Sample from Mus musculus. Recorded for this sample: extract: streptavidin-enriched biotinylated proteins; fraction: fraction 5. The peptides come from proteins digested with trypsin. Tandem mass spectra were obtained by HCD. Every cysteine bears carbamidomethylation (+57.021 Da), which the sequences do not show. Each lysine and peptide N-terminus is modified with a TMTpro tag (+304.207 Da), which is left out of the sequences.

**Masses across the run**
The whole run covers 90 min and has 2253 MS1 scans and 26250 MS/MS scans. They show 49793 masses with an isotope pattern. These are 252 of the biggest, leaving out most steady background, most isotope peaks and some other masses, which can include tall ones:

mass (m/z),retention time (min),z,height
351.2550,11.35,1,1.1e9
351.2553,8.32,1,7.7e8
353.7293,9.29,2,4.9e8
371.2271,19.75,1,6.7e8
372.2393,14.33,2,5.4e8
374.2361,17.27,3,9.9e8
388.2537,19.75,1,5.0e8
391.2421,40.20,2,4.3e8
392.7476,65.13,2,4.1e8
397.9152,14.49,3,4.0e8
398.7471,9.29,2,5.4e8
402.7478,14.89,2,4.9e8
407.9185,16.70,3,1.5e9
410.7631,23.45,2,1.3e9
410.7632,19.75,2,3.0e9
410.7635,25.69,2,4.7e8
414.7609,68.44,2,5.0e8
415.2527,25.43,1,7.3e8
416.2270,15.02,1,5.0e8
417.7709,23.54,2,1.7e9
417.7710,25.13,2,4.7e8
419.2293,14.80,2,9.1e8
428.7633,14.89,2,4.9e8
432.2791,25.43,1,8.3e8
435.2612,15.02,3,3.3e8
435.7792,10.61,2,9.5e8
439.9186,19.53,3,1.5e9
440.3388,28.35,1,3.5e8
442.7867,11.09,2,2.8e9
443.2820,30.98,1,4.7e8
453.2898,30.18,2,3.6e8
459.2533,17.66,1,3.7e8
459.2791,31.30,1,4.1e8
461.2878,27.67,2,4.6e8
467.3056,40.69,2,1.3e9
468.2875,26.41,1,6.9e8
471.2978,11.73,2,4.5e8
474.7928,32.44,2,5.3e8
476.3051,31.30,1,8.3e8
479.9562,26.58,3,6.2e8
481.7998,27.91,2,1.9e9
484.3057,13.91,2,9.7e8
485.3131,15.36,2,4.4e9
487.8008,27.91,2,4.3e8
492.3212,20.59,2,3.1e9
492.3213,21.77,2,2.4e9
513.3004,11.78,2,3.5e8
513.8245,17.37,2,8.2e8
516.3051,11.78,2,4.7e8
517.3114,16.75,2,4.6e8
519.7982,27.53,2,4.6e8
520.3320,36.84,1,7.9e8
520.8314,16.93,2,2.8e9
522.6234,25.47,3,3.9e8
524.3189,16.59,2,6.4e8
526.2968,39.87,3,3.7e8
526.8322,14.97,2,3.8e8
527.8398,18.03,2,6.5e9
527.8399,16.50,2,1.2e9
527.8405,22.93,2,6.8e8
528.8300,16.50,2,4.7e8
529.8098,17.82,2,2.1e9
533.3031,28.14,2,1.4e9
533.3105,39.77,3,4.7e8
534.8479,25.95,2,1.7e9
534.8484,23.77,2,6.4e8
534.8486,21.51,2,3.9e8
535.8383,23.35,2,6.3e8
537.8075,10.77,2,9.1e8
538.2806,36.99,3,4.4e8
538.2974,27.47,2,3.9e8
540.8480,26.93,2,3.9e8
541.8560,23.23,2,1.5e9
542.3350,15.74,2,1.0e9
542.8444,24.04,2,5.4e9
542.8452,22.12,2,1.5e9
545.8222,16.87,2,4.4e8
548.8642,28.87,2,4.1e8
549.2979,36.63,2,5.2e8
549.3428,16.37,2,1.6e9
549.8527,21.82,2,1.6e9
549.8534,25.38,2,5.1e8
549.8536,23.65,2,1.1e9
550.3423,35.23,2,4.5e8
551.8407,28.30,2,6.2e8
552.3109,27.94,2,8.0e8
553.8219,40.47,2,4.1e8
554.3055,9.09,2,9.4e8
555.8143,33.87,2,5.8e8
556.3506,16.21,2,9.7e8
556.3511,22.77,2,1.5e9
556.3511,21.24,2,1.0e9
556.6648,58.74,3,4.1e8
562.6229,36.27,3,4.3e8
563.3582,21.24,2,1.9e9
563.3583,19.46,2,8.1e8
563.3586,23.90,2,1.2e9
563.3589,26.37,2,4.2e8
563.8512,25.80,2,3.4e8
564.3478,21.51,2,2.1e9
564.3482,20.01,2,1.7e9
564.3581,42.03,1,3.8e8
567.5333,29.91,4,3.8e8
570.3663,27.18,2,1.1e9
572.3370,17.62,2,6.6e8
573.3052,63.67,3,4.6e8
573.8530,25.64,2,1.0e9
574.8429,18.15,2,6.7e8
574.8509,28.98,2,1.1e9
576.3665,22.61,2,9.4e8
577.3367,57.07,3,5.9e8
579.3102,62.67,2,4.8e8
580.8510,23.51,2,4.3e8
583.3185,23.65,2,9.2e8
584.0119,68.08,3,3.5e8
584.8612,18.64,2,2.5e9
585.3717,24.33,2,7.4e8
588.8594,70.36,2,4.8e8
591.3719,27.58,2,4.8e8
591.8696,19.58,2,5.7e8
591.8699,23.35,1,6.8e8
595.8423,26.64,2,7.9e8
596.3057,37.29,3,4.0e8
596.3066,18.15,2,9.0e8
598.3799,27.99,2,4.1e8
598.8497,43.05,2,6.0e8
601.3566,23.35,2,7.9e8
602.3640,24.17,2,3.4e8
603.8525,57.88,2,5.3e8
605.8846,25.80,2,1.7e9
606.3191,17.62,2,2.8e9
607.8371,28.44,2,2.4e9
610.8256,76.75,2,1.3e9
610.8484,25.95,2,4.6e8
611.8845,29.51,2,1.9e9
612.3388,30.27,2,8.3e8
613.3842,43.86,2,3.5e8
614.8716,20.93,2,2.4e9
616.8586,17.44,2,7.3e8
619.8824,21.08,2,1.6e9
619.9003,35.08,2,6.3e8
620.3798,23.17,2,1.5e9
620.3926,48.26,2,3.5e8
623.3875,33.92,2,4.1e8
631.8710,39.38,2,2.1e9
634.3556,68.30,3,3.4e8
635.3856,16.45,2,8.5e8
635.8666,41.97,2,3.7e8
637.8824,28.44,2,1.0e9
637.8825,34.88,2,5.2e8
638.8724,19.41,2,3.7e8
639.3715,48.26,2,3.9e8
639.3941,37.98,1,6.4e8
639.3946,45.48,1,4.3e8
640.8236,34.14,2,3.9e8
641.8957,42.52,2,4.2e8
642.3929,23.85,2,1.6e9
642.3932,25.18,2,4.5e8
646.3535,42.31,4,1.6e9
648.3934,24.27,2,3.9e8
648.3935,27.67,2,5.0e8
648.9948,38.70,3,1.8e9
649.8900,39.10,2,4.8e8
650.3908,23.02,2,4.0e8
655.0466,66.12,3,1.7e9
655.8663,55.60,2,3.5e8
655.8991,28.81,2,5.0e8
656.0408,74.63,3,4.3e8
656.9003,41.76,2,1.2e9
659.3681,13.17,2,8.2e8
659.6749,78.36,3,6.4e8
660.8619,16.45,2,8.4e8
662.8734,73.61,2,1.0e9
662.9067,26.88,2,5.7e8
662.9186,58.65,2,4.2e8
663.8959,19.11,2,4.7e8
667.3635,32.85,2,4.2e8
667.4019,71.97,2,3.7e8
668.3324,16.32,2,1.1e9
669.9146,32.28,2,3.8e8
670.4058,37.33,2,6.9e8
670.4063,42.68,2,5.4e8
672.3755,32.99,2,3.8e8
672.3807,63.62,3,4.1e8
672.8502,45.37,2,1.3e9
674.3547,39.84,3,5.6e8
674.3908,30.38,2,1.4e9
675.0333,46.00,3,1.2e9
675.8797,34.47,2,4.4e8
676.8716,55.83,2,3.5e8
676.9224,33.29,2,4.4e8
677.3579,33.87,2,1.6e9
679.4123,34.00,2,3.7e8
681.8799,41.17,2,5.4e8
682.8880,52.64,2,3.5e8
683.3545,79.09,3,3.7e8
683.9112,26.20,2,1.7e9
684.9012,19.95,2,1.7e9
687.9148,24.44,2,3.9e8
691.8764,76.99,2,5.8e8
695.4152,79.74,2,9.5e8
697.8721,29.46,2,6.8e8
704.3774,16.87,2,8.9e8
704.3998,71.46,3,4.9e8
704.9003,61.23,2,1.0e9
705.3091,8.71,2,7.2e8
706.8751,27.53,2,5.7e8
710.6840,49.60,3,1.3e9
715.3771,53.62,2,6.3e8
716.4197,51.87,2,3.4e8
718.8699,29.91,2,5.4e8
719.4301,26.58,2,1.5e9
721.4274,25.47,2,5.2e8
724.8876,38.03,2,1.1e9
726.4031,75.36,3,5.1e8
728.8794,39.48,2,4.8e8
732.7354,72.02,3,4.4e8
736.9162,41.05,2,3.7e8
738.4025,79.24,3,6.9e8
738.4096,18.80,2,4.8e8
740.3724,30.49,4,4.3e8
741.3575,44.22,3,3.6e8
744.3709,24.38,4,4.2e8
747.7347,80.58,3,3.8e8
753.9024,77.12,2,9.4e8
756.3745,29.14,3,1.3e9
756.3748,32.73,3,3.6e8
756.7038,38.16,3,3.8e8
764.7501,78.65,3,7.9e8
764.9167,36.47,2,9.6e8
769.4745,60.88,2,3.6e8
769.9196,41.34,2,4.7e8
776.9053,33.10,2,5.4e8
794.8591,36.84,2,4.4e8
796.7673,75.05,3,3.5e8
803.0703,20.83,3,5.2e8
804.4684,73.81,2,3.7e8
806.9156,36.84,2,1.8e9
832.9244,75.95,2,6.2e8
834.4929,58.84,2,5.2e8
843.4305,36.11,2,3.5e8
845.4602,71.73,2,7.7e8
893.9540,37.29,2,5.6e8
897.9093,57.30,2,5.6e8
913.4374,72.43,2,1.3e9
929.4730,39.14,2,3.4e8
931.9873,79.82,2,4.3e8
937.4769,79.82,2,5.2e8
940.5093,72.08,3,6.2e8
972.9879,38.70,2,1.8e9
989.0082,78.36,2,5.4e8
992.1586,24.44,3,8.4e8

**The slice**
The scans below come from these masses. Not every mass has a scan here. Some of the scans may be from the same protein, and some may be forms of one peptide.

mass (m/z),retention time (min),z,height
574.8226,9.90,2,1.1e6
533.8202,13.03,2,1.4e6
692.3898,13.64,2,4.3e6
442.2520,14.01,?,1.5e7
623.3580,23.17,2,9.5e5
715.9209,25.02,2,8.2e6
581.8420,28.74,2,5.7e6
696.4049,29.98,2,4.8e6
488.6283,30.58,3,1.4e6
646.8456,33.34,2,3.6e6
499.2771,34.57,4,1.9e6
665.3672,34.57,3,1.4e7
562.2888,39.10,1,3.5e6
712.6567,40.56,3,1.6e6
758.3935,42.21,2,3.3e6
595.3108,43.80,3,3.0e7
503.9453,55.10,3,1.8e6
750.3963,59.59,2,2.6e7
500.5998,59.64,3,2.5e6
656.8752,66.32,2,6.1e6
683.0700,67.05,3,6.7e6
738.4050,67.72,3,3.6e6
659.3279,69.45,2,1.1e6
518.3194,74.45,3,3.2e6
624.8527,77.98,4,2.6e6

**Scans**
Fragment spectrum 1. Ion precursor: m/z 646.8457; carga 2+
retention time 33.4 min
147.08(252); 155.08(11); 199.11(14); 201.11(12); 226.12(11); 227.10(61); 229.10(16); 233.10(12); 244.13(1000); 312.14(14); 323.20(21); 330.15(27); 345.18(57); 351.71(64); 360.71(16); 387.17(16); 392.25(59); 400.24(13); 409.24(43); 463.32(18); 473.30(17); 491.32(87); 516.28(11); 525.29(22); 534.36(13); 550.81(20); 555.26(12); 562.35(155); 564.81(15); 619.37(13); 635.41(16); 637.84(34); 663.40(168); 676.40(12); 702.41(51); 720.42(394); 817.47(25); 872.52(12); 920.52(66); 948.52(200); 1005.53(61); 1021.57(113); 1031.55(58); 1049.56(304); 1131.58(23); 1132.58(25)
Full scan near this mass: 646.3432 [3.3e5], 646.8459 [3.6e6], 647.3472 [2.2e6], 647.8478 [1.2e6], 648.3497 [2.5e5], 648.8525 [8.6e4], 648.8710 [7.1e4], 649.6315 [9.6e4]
Candidate sequences:
#1 SVATGPMTPQ 99%
Protein: G protein-regulated inducer of neurite outgrowth 1 (Gprin1, Q3UNH4)
Assignments: 147.08 [y1], 155.08 [internal GP], 199.11 [internal TP], 201.11 [internal PM-CO], 226.12 [y2-H2O], 227.10 [y2-NH3], 229.10 [internal PM], 233.10 [internal MT], 244.13 [y2], 312.14 [internal PMT-H2O], 330.15 [internal PMT], 345.18 [y3], 387.17 [internal TGPM], 392.25 [b1], 463.32 [a2], 473.30 [b2-H2O], 491.32 [b2], 534.36 [a3], 555.26 [y5-H2O], 562.35 [b3], 635.41 [a4], 637.84 [parent-H2O++], 663.40 [b4], 702.41 [b5-H2O], 720.42 [b5], 817.47 [b6], 920.52 [a7], 948.52 [b7], 1021.57 [a8], 1031.55 [b8-H2O], 1049.56 [b8]

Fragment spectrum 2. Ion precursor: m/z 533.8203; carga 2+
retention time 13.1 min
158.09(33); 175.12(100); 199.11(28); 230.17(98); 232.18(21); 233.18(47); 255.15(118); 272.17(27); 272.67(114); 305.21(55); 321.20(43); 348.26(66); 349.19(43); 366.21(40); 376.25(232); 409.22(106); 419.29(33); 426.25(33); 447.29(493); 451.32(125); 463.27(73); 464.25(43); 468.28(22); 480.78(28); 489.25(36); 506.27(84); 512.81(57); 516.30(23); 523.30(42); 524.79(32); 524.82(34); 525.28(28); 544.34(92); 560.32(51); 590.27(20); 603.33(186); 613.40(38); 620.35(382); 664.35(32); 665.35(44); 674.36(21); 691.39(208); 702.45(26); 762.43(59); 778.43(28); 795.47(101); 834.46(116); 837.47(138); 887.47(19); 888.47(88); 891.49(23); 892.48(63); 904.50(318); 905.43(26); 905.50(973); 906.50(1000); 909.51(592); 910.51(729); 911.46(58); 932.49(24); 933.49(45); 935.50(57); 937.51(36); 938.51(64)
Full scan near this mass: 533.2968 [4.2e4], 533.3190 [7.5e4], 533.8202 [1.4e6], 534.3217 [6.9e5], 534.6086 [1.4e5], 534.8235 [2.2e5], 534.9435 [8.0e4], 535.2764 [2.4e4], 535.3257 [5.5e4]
Candidate sequences:
#1 AAPPPGPR 99%
Protein: G protein-regulated inducer of neurite outgrowth 1 (Gprin1, Q3UNH4)
Assignments: 158.09 [y1-NH3], 175.12 [y1], 255.15 [y2-NH3], 272.17 [y2], 305.21 [intact tag], 348.26 [a1], 349.19 [internal PPPG], 376.25 [b1], 409.22 [y4-NH3], 419.29 [a2], 426.25 [y4], 447.29 [b2], 506.27 [y5-NH3], 523.30 [y5], 524.82 [parent-H2O++], 544.34 [b3], 603.33 [y6-NH3], 620.35 [y6], 674.36 [y7-NH3], 691.39 [y7], 795.47 [b6]

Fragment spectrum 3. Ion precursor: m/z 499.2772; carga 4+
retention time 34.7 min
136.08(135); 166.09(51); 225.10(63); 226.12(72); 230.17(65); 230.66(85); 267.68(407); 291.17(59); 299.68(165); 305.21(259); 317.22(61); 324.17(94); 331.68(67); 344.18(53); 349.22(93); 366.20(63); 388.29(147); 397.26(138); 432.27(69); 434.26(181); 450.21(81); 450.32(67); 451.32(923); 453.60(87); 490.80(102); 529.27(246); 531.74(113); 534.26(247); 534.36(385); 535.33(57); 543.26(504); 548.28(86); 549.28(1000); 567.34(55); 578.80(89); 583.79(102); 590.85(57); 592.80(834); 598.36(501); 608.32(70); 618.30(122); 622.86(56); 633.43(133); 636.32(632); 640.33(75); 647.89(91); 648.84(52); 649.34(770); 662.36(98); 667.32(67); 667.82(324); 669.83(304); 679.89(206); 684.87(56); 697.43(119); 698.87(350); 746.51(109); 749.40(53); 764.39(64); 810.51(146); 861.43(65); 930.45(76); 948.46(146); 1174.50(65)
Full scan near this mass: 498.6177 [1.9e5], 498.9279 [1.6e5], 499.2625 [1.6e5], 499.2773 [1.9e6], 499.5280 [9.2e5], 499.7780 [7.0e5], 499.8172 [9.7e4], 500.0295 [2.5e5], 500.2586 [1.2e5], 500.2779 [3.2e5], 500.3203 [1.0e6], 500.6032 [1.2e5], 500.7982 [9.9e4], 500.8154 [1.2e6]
Candidate sequences:
#1 EDSPQSHVLVM[Oxidation]K 99%
Protein: Sodium/potassium-transporting ATPase subunit alpha-2 (Atp1a2, Q6PIE5)
Assignments: 225.10 [internal SH], 226.12 [internal PQ], 267.68 [y2-CH4SO++], 291.17 [y2-NH3++], 299.68 [y2++], 305.21 [intact tag], 317.22 [y3-CH4SO++], 324.17 [internal SHV], 349.22 [y3++], 434.26 [b1], 450.21 [internal PQSH], 451.32 [y1], 453.60 [y9+++], 534.26 [b7-H2O++], 534.36 [y2-CH4SO], 535.33 [y7-CH4SO++], 543.26 [b7++], 549.28 [b2], 567.34 [y7++], 583.79 [b8-H2O++], 592.80 [b8++], 598.36 [y2], 608.32 [a3], 618.30 [b3-H2O], 622.86 [y8-NH3++], 633.43 [y3-CH4SO], 636.32 [b3], 640.33 [b9-H2O++], 647.89 [y9-CH4SO++], 649.34 [b9++], 662.36 [internal PQSHVL], 679.89 [y9++], 697.43 [y3], 698.87 [b10++], 746.51 [y4-CH4SO], 810.51 [y4], 861.43 [b5], 930.45 [b6-H2O], 948.46 [b6]

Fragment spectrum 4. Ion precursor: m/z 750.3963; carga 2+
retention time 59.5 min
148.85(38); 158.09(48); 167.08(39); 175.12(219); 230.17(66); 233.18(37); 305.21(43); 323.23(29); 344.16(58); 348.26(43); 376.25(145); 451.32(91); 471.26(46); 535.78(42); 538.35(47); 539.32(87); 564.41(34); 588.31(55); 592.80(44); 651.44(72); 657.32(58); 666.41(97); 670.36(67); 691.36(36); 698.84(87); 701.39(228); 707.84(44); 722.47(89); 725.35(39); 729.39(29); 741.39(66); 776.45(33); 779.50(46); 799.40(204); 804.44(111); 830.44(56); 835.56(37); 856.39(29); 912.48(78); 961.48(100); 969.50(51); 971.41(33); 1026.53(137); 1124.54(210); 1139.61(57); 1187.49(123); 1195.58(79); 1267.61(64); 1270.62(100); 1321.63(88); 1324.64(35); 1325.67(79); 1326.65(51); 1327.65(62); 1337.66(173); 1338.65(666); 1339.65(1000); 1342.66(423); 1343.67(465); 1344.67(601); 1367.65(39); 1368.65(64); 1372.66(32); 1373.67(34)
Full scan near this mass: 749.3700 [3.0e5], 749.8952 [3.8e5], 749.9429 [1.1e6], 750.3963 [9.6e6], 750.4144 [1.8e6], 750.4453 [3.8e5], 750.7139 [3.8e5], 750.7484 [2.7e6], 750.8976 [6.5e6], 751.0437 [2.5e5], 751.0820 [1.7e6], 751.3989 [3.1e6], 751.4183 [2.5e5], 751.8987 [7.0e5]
Candidate sequences:
#1 AYMELGGLGER 99%
Protein: Sodium/potassium-transporting ATPase subunit alpha-2 (Atp1a2, Q6PIE5) (or a close relative)
Assignments: 158.09 [y1-NH3], 175.12 [y1], 305.21 [intact tag], 344.16 [y3-NH3], 348.26 [a1], 376.25 [b1], 539.32 [b2], 588.31 [y6], 670.36 [b3], 701.39 [y7], 741.39 [parent-H2O++], 799.40 [b4], 830.44 [y8], 912.48 [b5], 961.48 [y9], 969.50 [b6], 1026.53 [b7], 1124.54 [y10], 1139.61 [b8], 1325.67 [b10]

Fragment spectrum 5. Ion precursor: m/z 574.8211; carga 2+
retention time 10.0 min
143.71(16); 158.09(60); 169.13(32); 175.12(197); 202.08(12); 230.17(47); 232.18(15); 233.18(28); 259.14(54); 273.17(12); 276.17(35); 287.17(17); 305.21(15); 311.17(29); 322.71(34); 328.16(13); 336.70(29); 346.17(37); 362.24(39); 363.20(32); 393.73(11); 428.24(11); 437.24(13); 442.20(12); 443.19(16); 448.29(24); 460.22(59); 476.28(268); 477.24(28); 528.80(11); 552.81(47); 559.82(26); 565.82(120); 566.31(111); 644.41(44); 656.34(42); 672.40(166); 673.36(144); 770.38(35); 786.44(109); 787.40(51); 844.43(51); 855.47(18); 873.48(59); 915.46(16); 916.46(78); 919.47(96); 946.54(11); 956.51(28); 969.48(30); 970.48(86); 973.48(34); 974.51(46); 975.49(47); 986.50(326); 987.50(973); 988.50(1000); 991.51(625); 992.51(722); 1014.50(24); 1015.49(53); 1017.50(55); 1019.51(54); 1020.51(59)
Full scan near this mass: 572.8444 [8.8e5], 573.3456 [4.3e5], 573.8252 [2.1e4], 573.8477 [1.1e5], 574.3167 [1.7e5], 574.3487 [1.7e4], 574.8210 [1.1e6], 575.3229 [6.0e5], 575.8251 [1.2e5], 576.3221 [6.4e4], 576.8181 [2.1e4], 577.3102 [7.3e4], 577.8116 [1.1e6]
Candidate sequences:
#1 GNPVNSTR 99%
Protein: G protein-regulated inducer of neurite outgrowth 1 (Gprin1, Q3UNH4)
Assignments: 158.09 [y1-NH3], 175.12 [y1], 259.14 [y2-NH3], 276.17 [y2], 305.21 [intact tag], 311.17 [internal NPV], 346.17 [y3-NH3], 362.24 [b1], 363.20 [y3], 448.29 [a2], 460.22 [y4-NH3], 476.28 [b2], 477.24 [y4], 565.82 [parent-H2O++], 566.31 [parent-NH3++], 644.41 [a4], 656.34 [y6-NH3], 672.40 [b4], 673.36 [y6], 770.38 [y7-NH3], 786.44 [b5], 787.40 [y7], 855.47 [b6-H2O], 873.48 [b6], 956.51 [b7-H2O]

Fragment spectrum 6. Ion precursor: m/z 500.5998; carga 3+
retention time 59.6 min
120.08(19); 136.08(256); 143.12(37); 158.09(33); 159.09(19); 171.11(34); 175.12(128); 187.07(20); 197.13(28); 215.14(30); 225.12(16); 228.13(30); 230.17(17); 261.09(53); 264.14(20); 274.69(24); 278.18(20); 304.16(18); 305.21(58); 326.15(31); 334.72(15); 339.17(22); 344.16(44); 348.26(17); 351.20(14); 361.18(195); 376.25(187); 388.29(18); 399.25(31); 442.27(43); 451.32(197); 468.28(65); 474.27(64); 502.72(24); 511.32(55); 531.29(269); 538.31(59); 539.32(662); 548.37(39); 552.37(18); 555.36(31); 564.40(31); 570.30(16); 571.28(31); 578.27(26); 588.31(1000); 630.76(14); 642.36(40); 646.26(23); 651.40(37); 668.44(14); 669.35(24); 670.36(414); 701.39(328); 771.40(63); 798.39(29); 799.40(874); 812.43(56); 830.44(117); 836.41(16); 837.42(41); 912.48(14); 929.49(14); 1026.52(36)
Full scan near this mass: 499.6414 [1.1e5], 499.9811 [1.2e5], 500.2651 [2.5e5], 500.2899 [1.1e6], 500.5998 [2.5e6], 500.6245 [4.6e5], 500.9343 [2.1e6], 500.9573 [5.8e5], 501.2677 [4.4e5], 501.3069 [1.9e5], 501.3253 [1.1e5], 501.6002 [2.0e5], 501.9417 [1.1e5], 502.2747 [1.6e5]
Same neutral mass as scan 4, in a different charge state and at about the same time. Shared peaks include scan 4's b3, b4, b5, b7, y1, y6, y7 and y8.
Candidate sequences:
#1 AYMELGGLGER 99%
Protein: Sodium/potassium-transporting ATPase subunit alpha-2 (Atp1a2, Q6PIE5) (or a close relative)
Assignments: 136.08 [imm. Y], 143.12 [internal LG-CO], 158.09 [y1-NH3], 171.11 [internal LG], 175.12 [y1], 187.07 [internal GE], 228.13 [internal LGG], 261.09 [internal ME], 304.16 [y2], 305.21 [intact tag], 344.16 [y3-NH3], 348.26 [a1], 351.20 [y7++], 361.18 [y3], 376.25 [b1], 474.27 [y4], 511.32 [a2], 531.29 [y5], 539.32 [b2], 570.30 [y6-H2O], 571.28 [y6-NH3], 588.31 [y6], 642.36 [a3], 670.36 [b3], 701.39 [y7], 771.40 [a4], 799.40 [b4], 812.43 [y8-H2O], 830.44 [y8], 912.48 [b5], 1026.52 [b7]

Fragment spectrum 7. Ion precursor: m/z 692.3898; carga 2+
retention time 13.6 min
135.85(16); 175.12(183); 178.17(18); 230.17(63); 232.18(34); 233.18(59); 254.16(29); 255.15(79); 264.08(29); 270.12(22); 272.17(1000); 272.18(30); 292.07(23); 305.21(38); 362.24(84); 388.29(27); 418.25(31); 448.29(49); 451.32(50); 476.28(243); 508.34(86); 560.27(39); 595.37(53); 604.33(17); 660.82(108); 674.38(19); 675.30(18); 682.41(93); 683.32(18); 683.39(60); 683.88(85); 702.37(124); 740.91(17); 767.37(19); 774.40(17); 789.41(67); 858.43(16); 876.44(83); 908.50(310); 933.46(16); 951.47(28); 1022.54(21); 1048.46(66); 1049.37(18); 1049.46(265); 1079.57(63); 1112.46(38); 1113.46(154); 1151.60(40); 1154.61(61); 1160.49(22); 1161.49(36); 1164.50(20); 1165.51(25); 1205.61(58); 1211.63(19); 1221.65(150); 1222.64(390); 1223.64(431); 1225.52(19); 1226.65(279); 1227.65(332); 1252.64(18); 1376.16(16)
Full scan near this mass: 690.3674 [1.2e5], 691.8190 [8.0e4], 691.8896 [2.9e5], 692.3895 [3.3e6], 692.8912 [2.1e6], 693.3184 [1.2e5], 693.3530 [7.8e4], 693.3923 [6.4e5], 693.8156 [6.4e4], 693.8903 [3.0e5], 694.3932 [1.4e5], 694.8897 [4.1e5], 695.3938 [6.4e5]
Candidate sequences:
#1 GNPESSGK 99%
Protein: G protein-regulated inducer of neurite outgrowth 1 (Gprin1, Q3UNH4)
Assignments: 305.21 [intact tag], 362.24 [b1], 448.29 [a2], 451.32 [y1], 476.28 [b2], 508.34 [y2], 595.37 [y3], 674.38 [a4], 682.41 [y4], 683.39 [parent-H2O++], 683.88 [parent-NH3++], 702.37 [b4], 789.41 [b5], 858.43 [b6-H2O], 876.44 [b6], 908.50 [y6], 933.46 [b7], 1022.54 [y7]

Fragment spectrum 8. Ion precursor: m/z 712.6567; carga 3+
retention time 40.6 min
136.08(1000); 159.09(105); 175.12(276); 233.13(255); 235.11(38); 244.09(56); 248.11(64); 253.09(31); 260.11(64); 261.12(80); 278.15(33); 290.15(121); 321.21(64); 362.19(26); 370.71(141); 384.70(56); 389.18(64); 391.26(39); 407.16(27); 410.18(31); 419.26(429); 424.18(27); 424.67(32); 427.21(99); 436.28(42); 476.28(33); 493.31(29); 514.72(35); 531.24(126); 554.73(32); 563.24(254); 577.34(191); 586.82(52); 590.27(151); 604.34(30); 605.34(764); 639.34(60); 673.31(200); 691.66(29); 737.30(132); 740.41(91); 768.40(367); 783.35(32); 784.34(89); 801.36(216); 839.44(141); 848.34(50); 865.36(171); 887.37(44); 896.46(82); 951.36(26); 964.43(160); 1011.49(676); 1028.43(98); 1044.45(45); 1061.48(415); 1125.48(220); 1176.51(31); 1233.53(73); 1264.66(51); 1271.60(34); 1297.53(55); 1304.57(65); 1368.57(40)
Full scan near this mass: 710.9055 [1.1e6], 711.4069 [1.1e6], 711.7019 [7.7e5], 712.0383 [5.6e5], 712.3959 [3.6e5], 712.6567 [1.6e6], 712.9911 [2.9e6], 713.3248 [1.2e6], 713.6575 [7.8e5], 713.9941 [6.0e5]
Candidate sequences:
#1 NWYAGDPYQM[Oxidation]YHDR 99%
Protein: Large ribosomal subunit protein bL35m (Mrpl35, Q9CQL6)
Assignments: 136.08 [imm. Y], 159.09 [imm. W], 175.12 [y1], 233.13 [internal PY-CO], 235.11 [internal YA], 244.09 [internal AGD], 253.09 [internal HD], 261.12 [internal PY], 290.15 [y2], 389.18 [internal PYQ], 391.26 [a1], 407.16 [internal YAGD], 410.18 [y3-NH3], 419.26 [b1], 424.18 [y6-H2O++], 424.67 [y6-NH3++], 427.21 [y3], 514.72 [y7++], 531.24 [y8-CH4SO++], 554.73 [y8-NH3++], 563.24 [y8++], 577.34 [a2], 590.27 [y4], 605.34 [b2], 673.31 [y5-CH4SO], 737.30 [y5], 740.41 [a3], 768.40 [b3], 801.36 [y6-CH4SO], 839.44 [b4], 848.34 [y6-NH3], 865.36 [y6], 896.46 [b5], 964.43 [y7-CH4SO], 1011.49 [b6], 1028.43 [y7], 1061.48 [y8-CH4SO], 1125.48 [y8], 1176.51 [y9-CH4SO], 1233.53 [y10-CH4SO], 1271.60 [b8], 1297.53 [y10], 1304.57 [y11-CH4SO], 1368.57 [y11]

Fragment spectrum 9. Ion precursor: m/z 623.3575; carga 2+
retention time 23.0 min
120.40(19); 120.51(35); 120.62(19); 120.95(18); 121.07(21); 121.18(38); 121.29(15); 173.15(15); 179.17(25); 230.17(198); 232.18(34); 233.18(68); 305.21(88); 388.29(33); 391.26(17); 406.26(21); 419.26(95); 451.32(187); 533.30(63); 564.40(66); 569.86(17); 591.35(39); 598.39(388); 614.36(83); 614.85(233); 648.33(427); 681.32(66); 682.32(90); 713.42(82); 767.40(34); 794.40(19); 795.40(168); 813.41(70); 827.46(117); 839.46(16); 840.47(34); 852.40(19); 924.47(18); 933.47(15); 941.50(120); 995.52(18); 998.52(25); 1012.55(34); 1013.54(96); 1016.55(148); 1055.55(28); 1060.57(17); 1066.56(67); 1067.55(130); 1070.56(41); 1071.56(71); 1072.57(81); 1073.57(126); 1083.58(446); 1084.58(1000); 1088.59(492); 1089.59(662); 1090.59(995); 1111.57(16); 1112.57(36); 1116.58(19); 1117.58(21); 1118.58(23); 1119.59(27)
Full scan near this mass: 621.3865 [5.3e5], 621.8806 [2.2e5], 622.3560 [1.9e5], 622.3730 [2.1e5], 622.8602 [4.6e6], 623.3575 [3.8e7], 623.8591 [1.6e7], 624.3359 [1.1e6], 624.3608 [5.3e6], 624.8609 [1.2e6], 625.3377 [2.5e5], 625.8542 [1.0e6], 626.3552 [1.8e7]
Candidate sequences:
#1 GGGGDFK 85%
Protein: Nucleolin (Ncl, P09405)
Assignments: 305.21 [intact tag], 391.26 [a2], 419.26 [b2], 451.32 [y1], 533.30 [b4], 598.39 [y2], 614.36 [parent-H2O++], 614.85 [parent-NH3++], 648.33 [b5], 713.42 [y3], 767.40 [a6], 795.40 [b6], 827.46 [y5]

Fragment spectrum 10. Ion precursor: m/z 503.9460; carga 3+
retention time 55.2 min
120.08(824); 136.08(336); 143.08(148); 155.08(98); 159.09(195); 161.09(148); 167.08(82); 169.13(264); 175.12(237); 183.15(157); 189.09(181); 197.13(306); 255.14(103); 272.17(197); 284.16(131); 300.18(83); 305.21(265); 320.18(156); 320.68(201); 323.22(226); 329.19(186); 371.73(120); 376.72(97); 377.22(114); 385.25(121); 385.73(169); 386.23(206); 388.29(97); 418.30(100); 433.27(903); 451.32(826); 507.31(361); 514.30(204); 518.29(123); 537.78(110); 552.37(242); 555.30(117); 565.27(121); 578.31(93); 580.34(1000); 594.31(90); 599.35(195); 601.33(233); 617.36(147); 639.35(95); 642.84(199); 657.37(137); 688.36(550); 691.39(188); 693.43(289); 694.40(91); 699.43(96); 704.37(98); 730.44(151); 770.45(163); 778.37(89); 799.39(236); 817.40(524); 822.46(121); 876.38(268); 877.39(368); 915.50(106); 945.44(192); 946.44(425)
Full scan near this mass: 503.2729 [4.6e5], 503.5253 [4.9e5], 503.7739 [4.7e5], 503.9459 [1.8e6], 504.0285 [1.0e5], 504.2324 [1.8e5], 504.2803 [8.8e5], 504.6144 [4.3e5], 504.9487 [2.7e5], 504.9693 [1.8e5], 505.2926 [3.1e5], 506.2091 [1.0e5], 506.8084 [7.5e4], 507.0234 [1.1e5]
Candidate sequences:
#1 QFLESSELPR 99%
Protein: Sorting nexin-2 (Snx2, Q9CWK8)
Assignments: 120.08 [imm. F], 175.12 [y1], 255.14 [y2-NH3], 272.17 [y2], 305.21 [intact tag], 385.25 [y3], 433.27 [b1], 514.30 [y4], 580.34 [b2], 601.33 [y5], 688.36 [y6], 693.43 [b3], 799.39 [y7-H2O], 817.40 [y7], 822.46 [b4]

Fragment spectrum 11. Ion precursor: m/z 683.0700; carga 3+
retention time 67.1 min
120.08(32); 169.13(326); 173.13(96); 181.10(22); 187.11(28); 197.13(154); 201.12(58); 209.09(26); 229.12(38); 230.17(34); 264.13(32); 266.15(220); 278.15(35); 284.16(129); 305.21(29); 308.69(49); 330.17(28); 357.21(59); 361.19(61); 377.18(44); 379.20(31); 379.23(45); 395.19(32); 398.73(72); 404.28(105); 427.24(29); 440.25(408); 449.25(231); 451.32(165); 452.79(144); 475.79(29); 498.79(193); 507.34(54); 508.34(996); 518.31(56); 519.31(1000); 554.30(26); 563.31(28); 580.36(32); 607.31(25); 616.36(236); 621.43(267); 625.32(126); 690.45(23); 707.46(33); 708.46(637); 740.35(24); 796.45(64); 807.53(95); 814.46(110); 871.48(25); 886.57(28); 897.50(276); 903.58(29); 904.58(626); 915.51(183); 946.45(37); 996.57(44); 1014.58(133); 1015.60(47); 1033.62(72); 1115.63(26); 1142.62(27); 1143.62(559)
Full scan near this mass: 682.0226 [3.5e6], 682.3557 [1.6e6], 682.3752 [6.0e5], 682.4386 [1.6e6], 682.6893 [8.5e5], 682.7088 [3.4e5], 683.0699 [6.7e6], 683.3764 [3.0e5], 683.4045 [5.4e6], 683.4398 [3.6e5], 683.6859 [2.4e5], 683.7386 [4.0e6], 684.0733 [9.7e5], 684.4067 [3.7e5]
Candidate sequences:
#1 VDPPTTVEPVSLGK 99%
Protein: G protein-regulated inducer of neurite outgrowth 1 (Gprin1, Q3UNH4)
Assignments: 169.13 [internal PV-CO], 173.13 [internal TV-CO], 187.11 [internal VS], 197.13 [internal PV], 201.12 [internal TV], 229.12 [internal VE], 266.15 [internal PVS-H2O], 284.16 [internal PVS], 305.21 [intact tag], 330.17 [internal TVE], 357.21 [internal VSLG], 404.28 [b1], 451.32 [y1], 452.79 [y6++], 508.34 [y2], 519.31 [b2], 616.36 [b3], 621.43 [y3], 625.32 [internal PPTTVE], 690.45 [y4-H2O], 708.46 [y4], 796.45 [b5-H2O], 807.53 [y5], 814.46 [b5], 886.57 [y6-H2O], 897.50 [b6-H2O], 904.58 [y6], 915.51 [b6], 996.57 [b7-H2O], 1014.58 [b7], 1033.62 [y7], 1115.63 [a8], 1143.62 [b8]

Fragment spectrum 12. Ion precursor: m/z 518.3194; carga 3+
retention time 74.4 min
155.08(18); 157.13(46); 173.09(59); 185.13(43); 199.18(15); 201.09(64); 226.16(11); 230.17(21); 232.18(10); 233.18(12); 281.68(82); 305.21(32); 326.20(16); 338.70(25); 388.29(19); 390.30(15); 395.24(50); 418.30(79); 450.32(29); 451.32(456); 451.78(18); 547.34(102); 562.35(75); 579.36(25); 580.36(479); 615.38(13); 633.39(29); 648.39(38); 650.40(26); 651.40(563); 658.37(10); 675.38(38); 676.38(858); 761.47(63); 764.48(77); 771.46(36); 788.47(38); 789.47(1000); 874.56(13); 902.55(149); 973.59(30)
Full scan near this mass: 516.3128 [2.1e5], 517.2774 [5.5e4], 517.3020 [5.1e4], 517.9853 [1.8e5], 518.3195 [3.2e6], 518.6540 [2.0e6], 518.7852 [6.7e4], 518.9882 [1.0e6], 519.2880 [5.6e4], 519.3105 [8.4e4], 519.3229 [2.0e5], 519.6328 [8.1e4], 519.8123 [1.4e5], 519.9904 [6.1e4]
Candidate sequences:
#1 IEELLAEK 99%
Protein: NEDD8-activating enzyme E1 catalytic subunit (Uba3, Q8C878)
Assignments: 157.13 [internal LA-CO], 173.09 [internal AE-CO], 185.13 [internal LA], 201.09 [internal AE], 226.16 [y1++], 281.68 [y2-H2O++], 305.21 [intact tag], 326.20 [y3++], 390.30 [a1], 418.30 [b1], 451.32 [y1], 547.34 [b2], 562.35 [y2-H2O], 580.36 [y2], 633.39 [y3-H2O], 648.39 [a3], 651.40 [y3], 658.37 [b3-H2O], 676.38 [b3], 761.47 [a4], 764.48 [y4], 771.46 [b4-H2O], 789.47 [b4], 874.56 [a5], 902.55 [b5], 973.59 [b6]

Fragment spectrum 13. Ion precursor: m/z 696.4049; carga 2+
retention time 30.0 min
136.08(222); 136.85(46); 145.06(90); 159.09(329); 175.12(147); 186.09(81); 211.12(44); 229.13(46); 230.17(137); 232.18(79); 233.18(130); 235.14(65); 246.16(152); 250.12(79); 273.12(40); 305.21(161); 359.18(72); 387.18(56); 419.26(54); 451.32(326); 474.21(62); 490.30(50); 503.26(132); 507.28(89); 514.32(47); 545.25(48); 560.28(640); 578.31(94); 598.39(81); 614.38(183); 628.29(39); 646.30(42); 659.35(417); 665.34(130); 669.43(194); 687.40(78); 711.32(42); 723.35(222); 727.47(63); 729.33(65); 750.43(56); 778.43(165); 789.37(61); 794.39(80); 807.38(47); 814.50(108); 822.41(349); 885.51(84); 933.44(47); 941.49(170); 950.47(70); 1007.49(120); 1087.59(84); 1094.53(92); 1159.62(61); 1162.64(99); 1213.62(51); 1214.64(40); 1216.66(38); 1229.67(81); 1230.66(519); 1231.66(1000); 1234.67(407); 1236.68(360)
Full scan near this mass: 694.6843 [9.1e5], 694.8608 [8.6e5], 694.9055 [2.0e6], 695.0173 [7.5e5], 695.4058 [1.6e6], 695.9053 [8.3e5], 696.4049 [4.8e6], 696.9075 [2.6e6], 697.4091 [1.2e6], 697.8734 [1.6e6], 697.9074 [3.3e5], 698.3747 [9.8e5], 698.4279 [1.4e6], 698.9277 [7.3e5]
Candidate sequences: no confident match

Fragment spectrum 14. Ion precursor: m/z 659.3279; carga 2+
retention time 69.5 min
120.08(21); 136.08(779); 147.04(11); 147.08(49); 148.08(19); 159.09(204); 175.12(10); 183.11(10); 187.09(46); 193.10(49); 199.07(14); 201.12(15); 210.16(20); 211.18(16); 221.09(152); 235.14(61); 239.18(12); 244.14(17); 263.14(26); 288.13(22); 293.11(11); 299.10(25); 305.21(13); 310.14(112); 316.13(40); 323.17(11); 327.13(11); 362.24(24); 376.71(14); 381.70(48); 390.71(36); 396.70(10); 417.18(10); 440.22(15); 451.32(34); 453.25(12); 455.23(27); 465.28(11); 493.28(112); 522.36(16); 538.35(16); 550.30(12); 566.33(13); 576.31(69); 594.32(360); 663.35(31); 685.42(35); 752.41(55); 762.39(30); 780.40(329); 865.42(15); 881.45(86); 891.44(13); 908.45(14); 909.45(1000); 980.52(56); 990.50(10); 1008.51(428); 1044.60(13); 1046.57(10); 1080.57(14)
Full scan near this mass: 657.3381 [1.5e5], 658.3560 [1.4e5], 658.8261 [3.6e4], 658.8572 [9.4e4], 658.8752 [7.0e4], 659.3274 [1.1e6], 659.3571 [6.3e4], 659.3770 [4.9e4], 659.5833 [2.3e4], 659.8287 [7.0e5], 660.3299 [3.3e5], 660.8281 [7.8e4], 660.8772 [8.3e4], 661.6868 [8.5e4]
Candidate sequences:
#1 GMTWEVYGA 99%
Protein: G protein-regulated inducer of neurite outgrowth 1 (Gprin1, Q3UNH4) (or a close relative)
Assignments: 136.08 [imm. Y], 147.08 [y2], 159.09 [imm. W], 193.10 [internal YG-CO], 221.09 [internal YG], 235.14 [internal VY-CO], 263.14 [internal VY], 288.13 [internal TW], 305.21 [intact tag], 310.14 [y3], 316.13 [internal WE], 362.24 [b1], 417.18 [internal TWE], 465.28 [a2], 493.28 [b2], 566.33 [a3], 576.31 [b3-H2O], 594.32 [b3], 752.41 [a4], 762.39 [b4-H2O], 780.40 [b4], 881.45 [a5], 891.44 [b5-H2O], 909.45 [b5], 980.52 [a6], 990.50 [b6-H2O], 1008.51 [b6]

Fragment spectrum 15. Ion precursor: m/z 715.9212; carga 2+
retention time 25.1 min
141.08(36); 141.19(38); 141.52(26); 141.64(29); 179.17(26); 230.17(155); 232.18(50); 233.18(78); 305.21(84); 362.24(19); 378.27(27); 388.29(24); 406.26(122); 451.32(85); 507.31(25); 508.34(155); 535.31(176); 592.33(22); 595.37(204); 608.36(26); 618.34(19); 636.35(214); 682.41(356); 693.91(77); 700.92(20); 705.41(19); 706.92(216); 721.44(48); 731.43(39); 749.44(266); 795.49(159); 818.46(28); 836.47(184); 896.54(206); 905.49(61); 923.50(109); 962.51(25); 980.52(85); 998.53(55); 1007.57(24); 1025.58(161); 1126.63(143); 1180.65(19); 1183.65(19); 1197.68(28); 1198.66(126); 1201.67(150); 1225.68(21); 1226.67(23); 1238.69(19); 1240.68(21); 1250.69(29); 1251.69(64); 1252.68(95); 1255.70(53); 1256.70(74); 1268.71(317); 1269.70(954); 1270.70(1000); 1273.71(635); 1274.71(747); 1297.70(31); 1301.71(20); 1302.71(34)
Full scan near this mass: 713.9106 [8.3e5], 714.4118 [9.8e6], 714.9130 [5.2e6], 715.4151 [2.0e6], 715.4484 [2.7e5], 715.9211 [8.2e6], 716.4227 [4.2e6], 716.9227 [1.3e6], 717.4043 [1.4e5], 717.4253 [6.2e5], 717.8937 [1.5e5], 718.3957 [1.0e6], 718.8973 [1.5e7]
Candidate sequences:
#1 TETLSSGK 99%
Protein: G protein-regulated inducer of neurite outgrowth 1 (Gprin1, Q3UNH4)
Assignments: 305.21 [intact tag], 378.27 [a1], 406.26 [b1], 451.32 [y1], 507.31 [a2], 508.34 [y2], 535.31 [b2], 595.37 [y3], 608.36 [a3], 618.34 [b3-H2O], 636.35 [b3], 682.41 [y4], 706.92 [parent-H2O++], 721.44 [a4], 731.43 [b4-H2O], 749.44 [b4], 795.49 [y5], 818.46 [b5-H2O], 836.47 [b5], 896.54 [y6], 905.49 [b6-H2O], 923.50 [b6], 962.51 [b7-H2O], 980.52 [b7], 1007.57 [y7-H2O], 1025.58 [y7]

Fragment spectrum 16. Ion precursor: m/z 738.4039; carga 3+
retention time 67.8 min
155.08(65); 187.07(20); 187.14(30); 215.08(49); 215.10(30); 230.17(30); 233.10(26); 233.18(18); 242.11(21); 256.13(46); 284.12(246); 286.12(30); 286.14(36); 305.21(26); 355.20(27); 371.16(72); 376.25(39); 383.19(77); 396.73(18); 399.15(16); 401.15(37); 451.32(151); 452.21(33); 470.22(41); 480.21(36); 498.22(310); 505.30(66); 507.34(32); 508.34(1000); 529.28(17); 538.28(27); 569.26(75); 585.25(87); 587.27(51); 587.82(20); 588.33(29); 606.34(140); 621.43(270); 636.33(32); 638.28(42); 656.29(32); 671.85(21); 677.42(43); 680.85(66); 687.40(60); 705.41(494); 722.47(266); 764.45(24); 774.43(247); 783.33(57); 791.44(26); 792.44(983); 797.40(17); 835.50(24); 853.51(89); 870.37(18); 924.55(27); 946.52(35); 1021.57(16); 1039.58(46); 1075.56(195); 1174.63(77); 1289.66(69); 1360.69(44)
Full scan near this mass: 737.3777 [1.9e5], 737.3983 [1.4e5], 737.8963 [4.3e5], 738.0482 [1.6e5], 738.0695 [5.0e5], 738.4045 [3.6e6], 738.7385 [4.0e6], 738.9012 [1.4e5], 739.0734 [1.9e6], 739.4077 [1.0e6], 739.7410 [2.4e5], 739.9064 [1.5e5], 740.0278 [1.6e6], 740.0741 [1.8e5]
Candidate sequences:
#1 AETVSPGEVDAMTLGK 99%
Protein: G protein-regulated inducer of neurite outgrowth 1 (Gprin1, Q3UNH4)
Assignments: 155.08 [internal PG], 187.07 [internal GE], 215.08 [internal MT-H2O], 215.10 [internal VD], 233.10 [internal MT], 242.11 [internal SPG], 284.12 [internal PGE], 286.14 [internal GEV], 305.21 [intact tag], 371.16 [internal SPGE], 376.25 [b1], 383.19 [internal PGEV], 451.32 [y1], 498.22 [internal PGEVD], 505.30 [b2], 508.34 [y2], 569.26 [internal PGEVDA], 588.33 [b3-H2O], 606.34 [b3], 621.43 [y3], 677.42 [a4], 687.40 [b4-H2O], 705.41 [b4], 722.47 [y4], 764.45 [a5], 774.43 [b5-H2O], 792.44 [b5], 835.50 [y5-H2O], 853.51 [y5], 924.55 [y6], 946.52 [b7], 1021.57 [y7-H2O], 1039.58 [y7], 1075.56 [b8], 1174.63 [b9], 1289.66 [b10], 1360.69 [b11]

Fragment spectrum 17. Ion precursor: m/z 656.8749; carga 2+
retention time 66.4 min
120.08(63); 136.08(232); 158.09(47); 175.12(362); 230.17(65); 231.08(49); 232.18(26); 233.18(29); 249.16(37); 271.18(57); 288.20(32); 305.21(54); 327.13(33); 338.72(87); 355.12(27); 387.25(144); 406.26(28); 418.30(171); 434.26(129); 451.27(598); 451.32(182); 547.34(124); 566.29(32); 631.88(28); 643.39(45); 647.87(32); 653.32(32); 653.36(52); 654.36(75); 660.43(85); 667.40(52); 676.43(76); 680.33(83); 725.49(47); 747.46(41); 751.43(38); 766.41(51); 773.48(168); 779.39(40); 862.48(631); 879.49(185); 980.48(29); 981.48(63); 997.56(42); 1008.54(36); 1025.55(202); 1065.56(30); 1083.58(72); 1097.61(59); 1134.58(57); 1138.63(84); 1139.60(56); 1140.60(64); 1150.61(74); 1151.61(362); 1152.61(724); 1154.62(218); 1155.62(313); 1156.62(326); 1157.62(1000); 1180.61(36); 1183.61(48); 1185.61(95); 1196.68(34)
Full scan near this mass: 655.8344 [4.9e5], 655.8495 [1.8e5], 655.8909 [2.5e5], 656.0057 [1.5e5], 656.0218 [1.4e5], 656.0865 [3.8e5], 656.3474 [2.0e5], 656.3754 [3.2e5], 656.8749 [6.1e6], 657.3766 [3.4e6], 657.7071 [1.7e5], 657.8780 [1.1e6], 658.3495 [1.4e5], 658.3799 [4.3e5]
Candidate sequences:
#1 ELLSDYIR 99%
Protein: Sorting nexin-2 (Snx2, Q9CWK8) (or a close relative)
Assignments: 136.08 [imm. Y], 158.09 [y1-NH3], 175.12 [y1], 271.18 [y2-NH3], 288.20 [y2], 305.21 [intact tag], 406.26 [a1], 434.26 [b1], 451.27 [y3], 547.34 [b2], 566.29 [y4], 647.87 [parent-H2O++], 653.32 [y5], 660.43 [b3], 747.46 [b4], 766.41 [y6], 862.48 [b5], 879.49 [y7], 997.56 [a6], 1025.55 [b6], 1138.63 [b7]

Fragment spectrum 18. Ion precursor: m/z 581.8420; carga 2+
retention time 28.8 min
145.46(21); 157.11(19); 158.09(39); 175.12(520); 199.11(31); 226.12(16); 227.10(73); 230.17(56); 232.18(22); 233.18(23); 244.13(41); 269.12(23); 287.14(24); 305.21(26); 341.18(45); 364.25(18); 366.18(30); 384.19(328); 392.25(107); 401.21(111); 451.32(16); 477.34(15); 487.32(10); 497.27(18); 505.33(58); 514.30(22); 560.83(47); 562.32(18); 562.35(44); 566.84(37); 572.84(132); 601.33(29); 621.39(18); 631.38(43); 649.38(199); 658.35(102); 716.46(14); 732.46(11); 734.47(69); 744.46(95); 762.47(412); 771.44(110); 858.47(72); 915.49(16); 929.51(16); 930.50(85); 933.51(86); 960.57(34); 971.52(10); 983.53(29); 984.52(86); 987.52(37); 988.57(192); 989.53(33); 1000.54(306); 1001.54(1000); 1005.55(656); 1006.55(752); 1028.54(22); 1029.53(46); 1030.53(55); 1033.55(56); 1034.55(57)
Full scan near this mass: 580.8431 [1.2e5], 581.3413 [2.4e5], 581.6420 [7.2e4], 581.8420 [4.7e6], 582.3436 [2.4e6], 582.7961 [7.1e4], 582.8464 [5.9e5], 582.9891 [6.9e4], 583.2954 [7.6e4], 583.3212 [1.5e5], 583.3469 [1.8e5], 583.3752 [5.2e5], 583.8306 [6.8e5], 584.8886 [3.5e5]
Candidate sequences:
#1 SIGSLPER 99%
Protein: G protein-regulated inducer of neurite outgrowth 1 (Gprin1, Q3UNH4)
Assignments: 157.11 [y1-H2O], 158.09 [y1-NH3], 175.12 [y1], 287.14 [y2-NH3], 305.21 [intact tag], 364.25 [a1], 384.19 [y3-NH3], 392.25 [b1], 401.21 [y3], 477.34 [a2], 487.32 [b2-H2O], 497.27 [y4-NH3], 505.33 [b2], 514.30 [y4], 562.35 [b3], 572.84 [parent-H2O++], 601.33 [y5], 621.39 [a4], 631.38 [b4-H2O], 649.38 [b4], 658.35 [y6], 734.47 [a5], 744.46 [b5-H2O], 762.47 [b5], 771.44 [y7], 960.57 [a7], 988.57 [b7]

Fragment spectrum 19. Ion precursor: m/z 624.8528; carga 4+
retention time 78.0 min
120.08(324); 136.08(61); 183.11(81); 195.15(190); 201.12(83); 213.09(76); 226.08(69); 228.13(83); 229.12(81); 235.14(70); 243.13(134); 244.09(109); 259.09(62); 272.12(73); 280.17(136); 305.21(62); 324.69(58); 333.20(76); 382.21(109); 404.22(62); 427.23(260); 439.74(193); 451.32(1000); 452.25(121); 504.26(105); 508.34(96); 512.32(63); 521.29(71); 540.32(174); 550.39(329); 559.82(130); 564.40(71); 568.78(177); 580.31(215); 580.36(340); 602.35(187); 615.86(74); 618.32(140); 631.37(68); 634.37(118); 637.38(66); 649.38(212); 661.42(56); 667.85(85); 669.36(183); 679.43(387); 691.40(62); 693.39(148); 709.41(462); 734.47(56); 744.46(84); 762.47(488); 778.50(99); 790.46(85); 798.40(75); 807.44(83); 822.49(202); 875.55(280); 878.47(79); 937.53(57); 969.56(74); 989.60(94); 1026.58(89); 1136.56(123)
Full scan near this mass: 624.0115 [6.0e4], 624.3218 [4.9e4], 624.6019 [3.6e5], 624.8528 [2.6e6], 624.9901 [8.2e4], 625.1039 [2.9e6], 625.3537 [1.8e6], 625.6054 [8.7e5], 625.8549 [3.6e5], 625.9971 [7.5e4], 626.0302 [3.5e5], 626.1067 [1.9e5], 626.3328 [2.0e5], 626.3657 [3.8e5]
Candidate sequences:
#1 M[Oxidation]QINAEEVVVGDLVEVK 99%
Protein: Sodium/potassium-transporting ATPase subunit alpha-2 (Atp1a2, Q6PIE5)
Assignments: 272.12 [internal VGD], 305.21 [intact tag], 451.32 [y1], 452.25 [b1], 550.39 [y2], 580.31 [b2], 661.42 [y3-H2O], 679.43 [y3], 693.39 [b3], 778.50 [y4], 807.44 [b4], 878.47 [b5], 1136.56 [b7]

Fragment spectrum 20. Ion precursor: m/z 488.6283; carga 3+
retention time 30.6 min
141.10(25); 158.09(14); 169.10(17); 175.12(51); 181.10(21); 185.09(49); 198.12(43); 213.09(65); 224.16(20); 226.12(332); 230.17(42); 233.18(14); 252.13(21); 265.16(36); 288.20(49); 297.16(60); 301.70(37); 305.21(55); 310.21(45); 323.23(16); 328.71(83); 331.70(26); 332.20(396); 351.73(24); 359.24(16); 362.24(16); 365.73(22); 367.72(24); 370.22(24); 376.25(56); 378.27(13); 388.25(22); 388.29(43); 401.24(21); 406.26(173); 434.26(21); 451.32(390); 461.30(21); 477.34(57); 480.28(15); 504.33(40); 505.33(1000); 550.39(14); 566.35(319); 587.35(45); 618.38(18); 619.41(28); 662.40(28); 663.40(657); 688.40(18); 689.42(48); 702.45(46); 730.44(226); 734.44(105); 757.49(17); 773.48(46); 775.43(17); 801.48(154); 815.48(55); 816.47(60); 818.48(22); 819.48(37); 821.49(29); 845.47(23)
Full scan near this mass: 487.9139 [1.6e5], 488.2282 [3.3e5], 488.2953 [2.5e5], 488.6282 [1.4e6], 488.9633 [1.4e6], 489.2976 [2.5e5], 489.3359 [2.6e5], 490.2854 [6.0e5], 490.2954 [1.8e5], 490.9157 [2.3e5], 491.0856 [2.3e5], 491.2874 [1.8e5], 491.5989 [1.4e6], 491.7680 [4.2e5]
Candidate sequences:
#1 TVPQAPDK 99%
Protein: G protein-regulated inducer of neurite outgrowth 1 (Gprin1, Q3UNH4)
Assignments: 141.10 [internal AP-CO], 169.10 [internal AP], 185.09 [internal PD-CO], 198.12 [internal PQ-CO], 213.09 [internal PD], 226.12 [internal PQ], 297.16 [internal PQA], 305.21 [intact tag], 332.20 [y3++], 367.72 [y4++], 378.27 [a1], 406.26 [b1], 451.32 [y1], 477.34 [a2], 480.28 [y6++], 505.33 [b2], 566.35 [y2], 663.40 [y3], 702.45 [a4], 730.44 [b4], 734.44 [y4], 773.48 [a5], 801.48 [b5], 845.47 [y5-NH3]

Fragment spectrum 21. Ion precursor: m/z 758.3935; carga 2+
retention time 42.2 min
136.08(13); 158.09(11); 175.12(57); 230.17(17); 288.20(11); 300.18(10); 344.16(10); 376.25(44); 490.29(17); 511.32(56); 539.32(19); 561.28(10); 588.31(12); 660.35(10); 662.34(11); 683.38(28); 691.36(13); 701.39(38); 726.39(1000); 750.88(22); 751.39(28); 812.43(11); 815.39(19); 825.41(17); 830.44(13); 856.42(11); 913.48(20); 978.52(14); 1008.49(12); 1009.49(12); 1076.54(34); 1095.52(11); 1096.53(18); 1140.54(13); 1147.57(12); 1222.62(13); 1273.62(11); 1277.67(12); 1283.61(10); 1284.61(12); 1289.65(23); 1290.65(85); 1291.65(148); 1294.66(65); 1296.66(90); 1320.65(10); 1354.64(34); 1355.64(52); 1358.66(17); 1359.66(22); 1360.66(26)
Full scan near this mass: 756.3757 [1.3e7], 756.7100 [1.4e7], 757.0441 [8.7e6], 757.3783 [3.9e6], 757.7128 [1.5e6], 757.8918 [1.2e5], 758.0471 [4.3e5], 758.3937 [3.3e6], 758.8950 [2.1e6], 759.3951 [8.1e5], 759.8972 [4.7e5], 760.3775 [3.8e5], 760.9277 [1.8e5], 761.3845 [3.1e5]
Against scan 4, this peptide measures about 15.99 Da heavier. The peaks in common include that scan's b1, b2, y1, y6, y7 and y8. Shifted by that mass: that scan's b4 to 815.39, y10 to 1140.54.
Candidate sequences:
#1 AYM[Oxidation]ELGGLGER 99%
Protein: Sodium/potassium-transporting ATPase subunit alpha-2 (Atp1a2, Q6PIE5) (or a close relative)
Assignments: 136.08 [imm. Y], 158.09 [y1-NH3], 175.12 [y1], 344.16 [y3-NH3], 376.25 [b1], 511.32 [a2], 539.32 [b2], 588.31 [y6], 683.38 [y7-H2O], 701.39 [y7], 726.39 [parent-CH4SO++], 751.39 [b4-CH4SO], 812.43 [y8-H2O], 815.39 [b4], 830.44 [y8], 913.48 [y9-CH4SO], 978.52 [b7-CH4SO], 1076.54 [y10-CH4SO], 1140.54 [y10], 1277.67 [b10-CH4SO]

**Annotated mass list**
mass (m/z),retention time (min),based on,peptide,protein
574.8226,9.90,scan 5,GNPVNSTR,Gprin1
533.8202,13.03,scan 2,AAPPPGPR,Gprin1
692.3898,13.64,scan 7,GNPESSGK,Gprin1
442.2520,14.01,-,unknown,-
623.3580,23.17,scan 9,GGGGDFK,Ncl
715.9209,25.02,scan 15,TETLSSGK,Gprin1
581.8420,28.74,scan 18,SIGSLPER,Gprin1
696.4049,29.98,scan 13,unknown,-
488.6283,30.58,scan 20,TVPQAPDK,Gprin1
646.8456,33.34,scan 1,SVATGPMTPQ,Gprin1
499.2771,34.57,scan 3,EDSPQSHVLVM[Oxidation]K,Atp1a2
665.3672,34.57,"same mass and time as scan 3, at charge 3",EDSPQSHVLVM[Oxidation]K,Atp1a2
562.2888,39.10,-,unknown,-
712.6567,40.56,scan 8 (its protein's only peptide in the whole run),NWYAGDPYQM[Oxidation]YHDR,Mrpl35 (rests on one peptide)
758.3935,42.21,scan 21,AYM[Oxidation]ELGGLGER,Atp1a2 (or a close relative)
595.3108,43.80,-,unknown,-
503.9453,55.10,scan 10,QFLESSELPR,Snx2
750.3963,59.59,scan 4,AYMELGGLGER,Atp1a2 (or a close relative)
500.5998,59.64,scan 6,AYMELGGLGER,Atp1a2 (or a close relative)
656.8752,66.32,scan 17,ELLSDYIR,Snx2 (or a close relative)
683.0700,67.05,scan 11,VDPPTTVEPVSLGK,Gprin1
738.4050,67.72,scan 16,AETVSPGEVDAMTLGK,Gprin1
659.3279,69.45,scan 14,GMTWEVYGA,Gprin1 (or a close relative)
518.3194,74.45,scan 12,IEELLAEK,Uba3
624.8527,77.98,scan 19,M[Oxidation]QINAEEVVVGDLVEVK,Atp1a2

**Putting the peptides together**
- Scans 1, 2, 5, 7, 11, 14, 15, 16, 18 and 20: 10 peptides of G protein-regulated inducer of neurite outgrowth 1 (Gprin1, Q3UNH4). These scans cover residues 389-396, 420-427, 491-506, 543-550, 602-615, 634-641, 665-672, 697-704, 788-797 and 841-849 of its 932 residues. 1 of the peptides could also come from a close relative.
- Scans 3, 4, 6, 19 and 21: 3 peptides of Sodium/potassium-transporting ATPase subunit alpha-2 (Atp1a2, Q6PIE5). These scans cover residues 176-192, 494-505 and 538-548 of its 1020 residues. 1 of the peptides could also come from a close relative.
- Scans 10 and 17: 2 peptides of Sorting nexin-2 (Snx2, Q9CWK8). These scans cover residues 260-269 and 391-398 of its 519 residues. 1 of the peptides could also come from a close relative.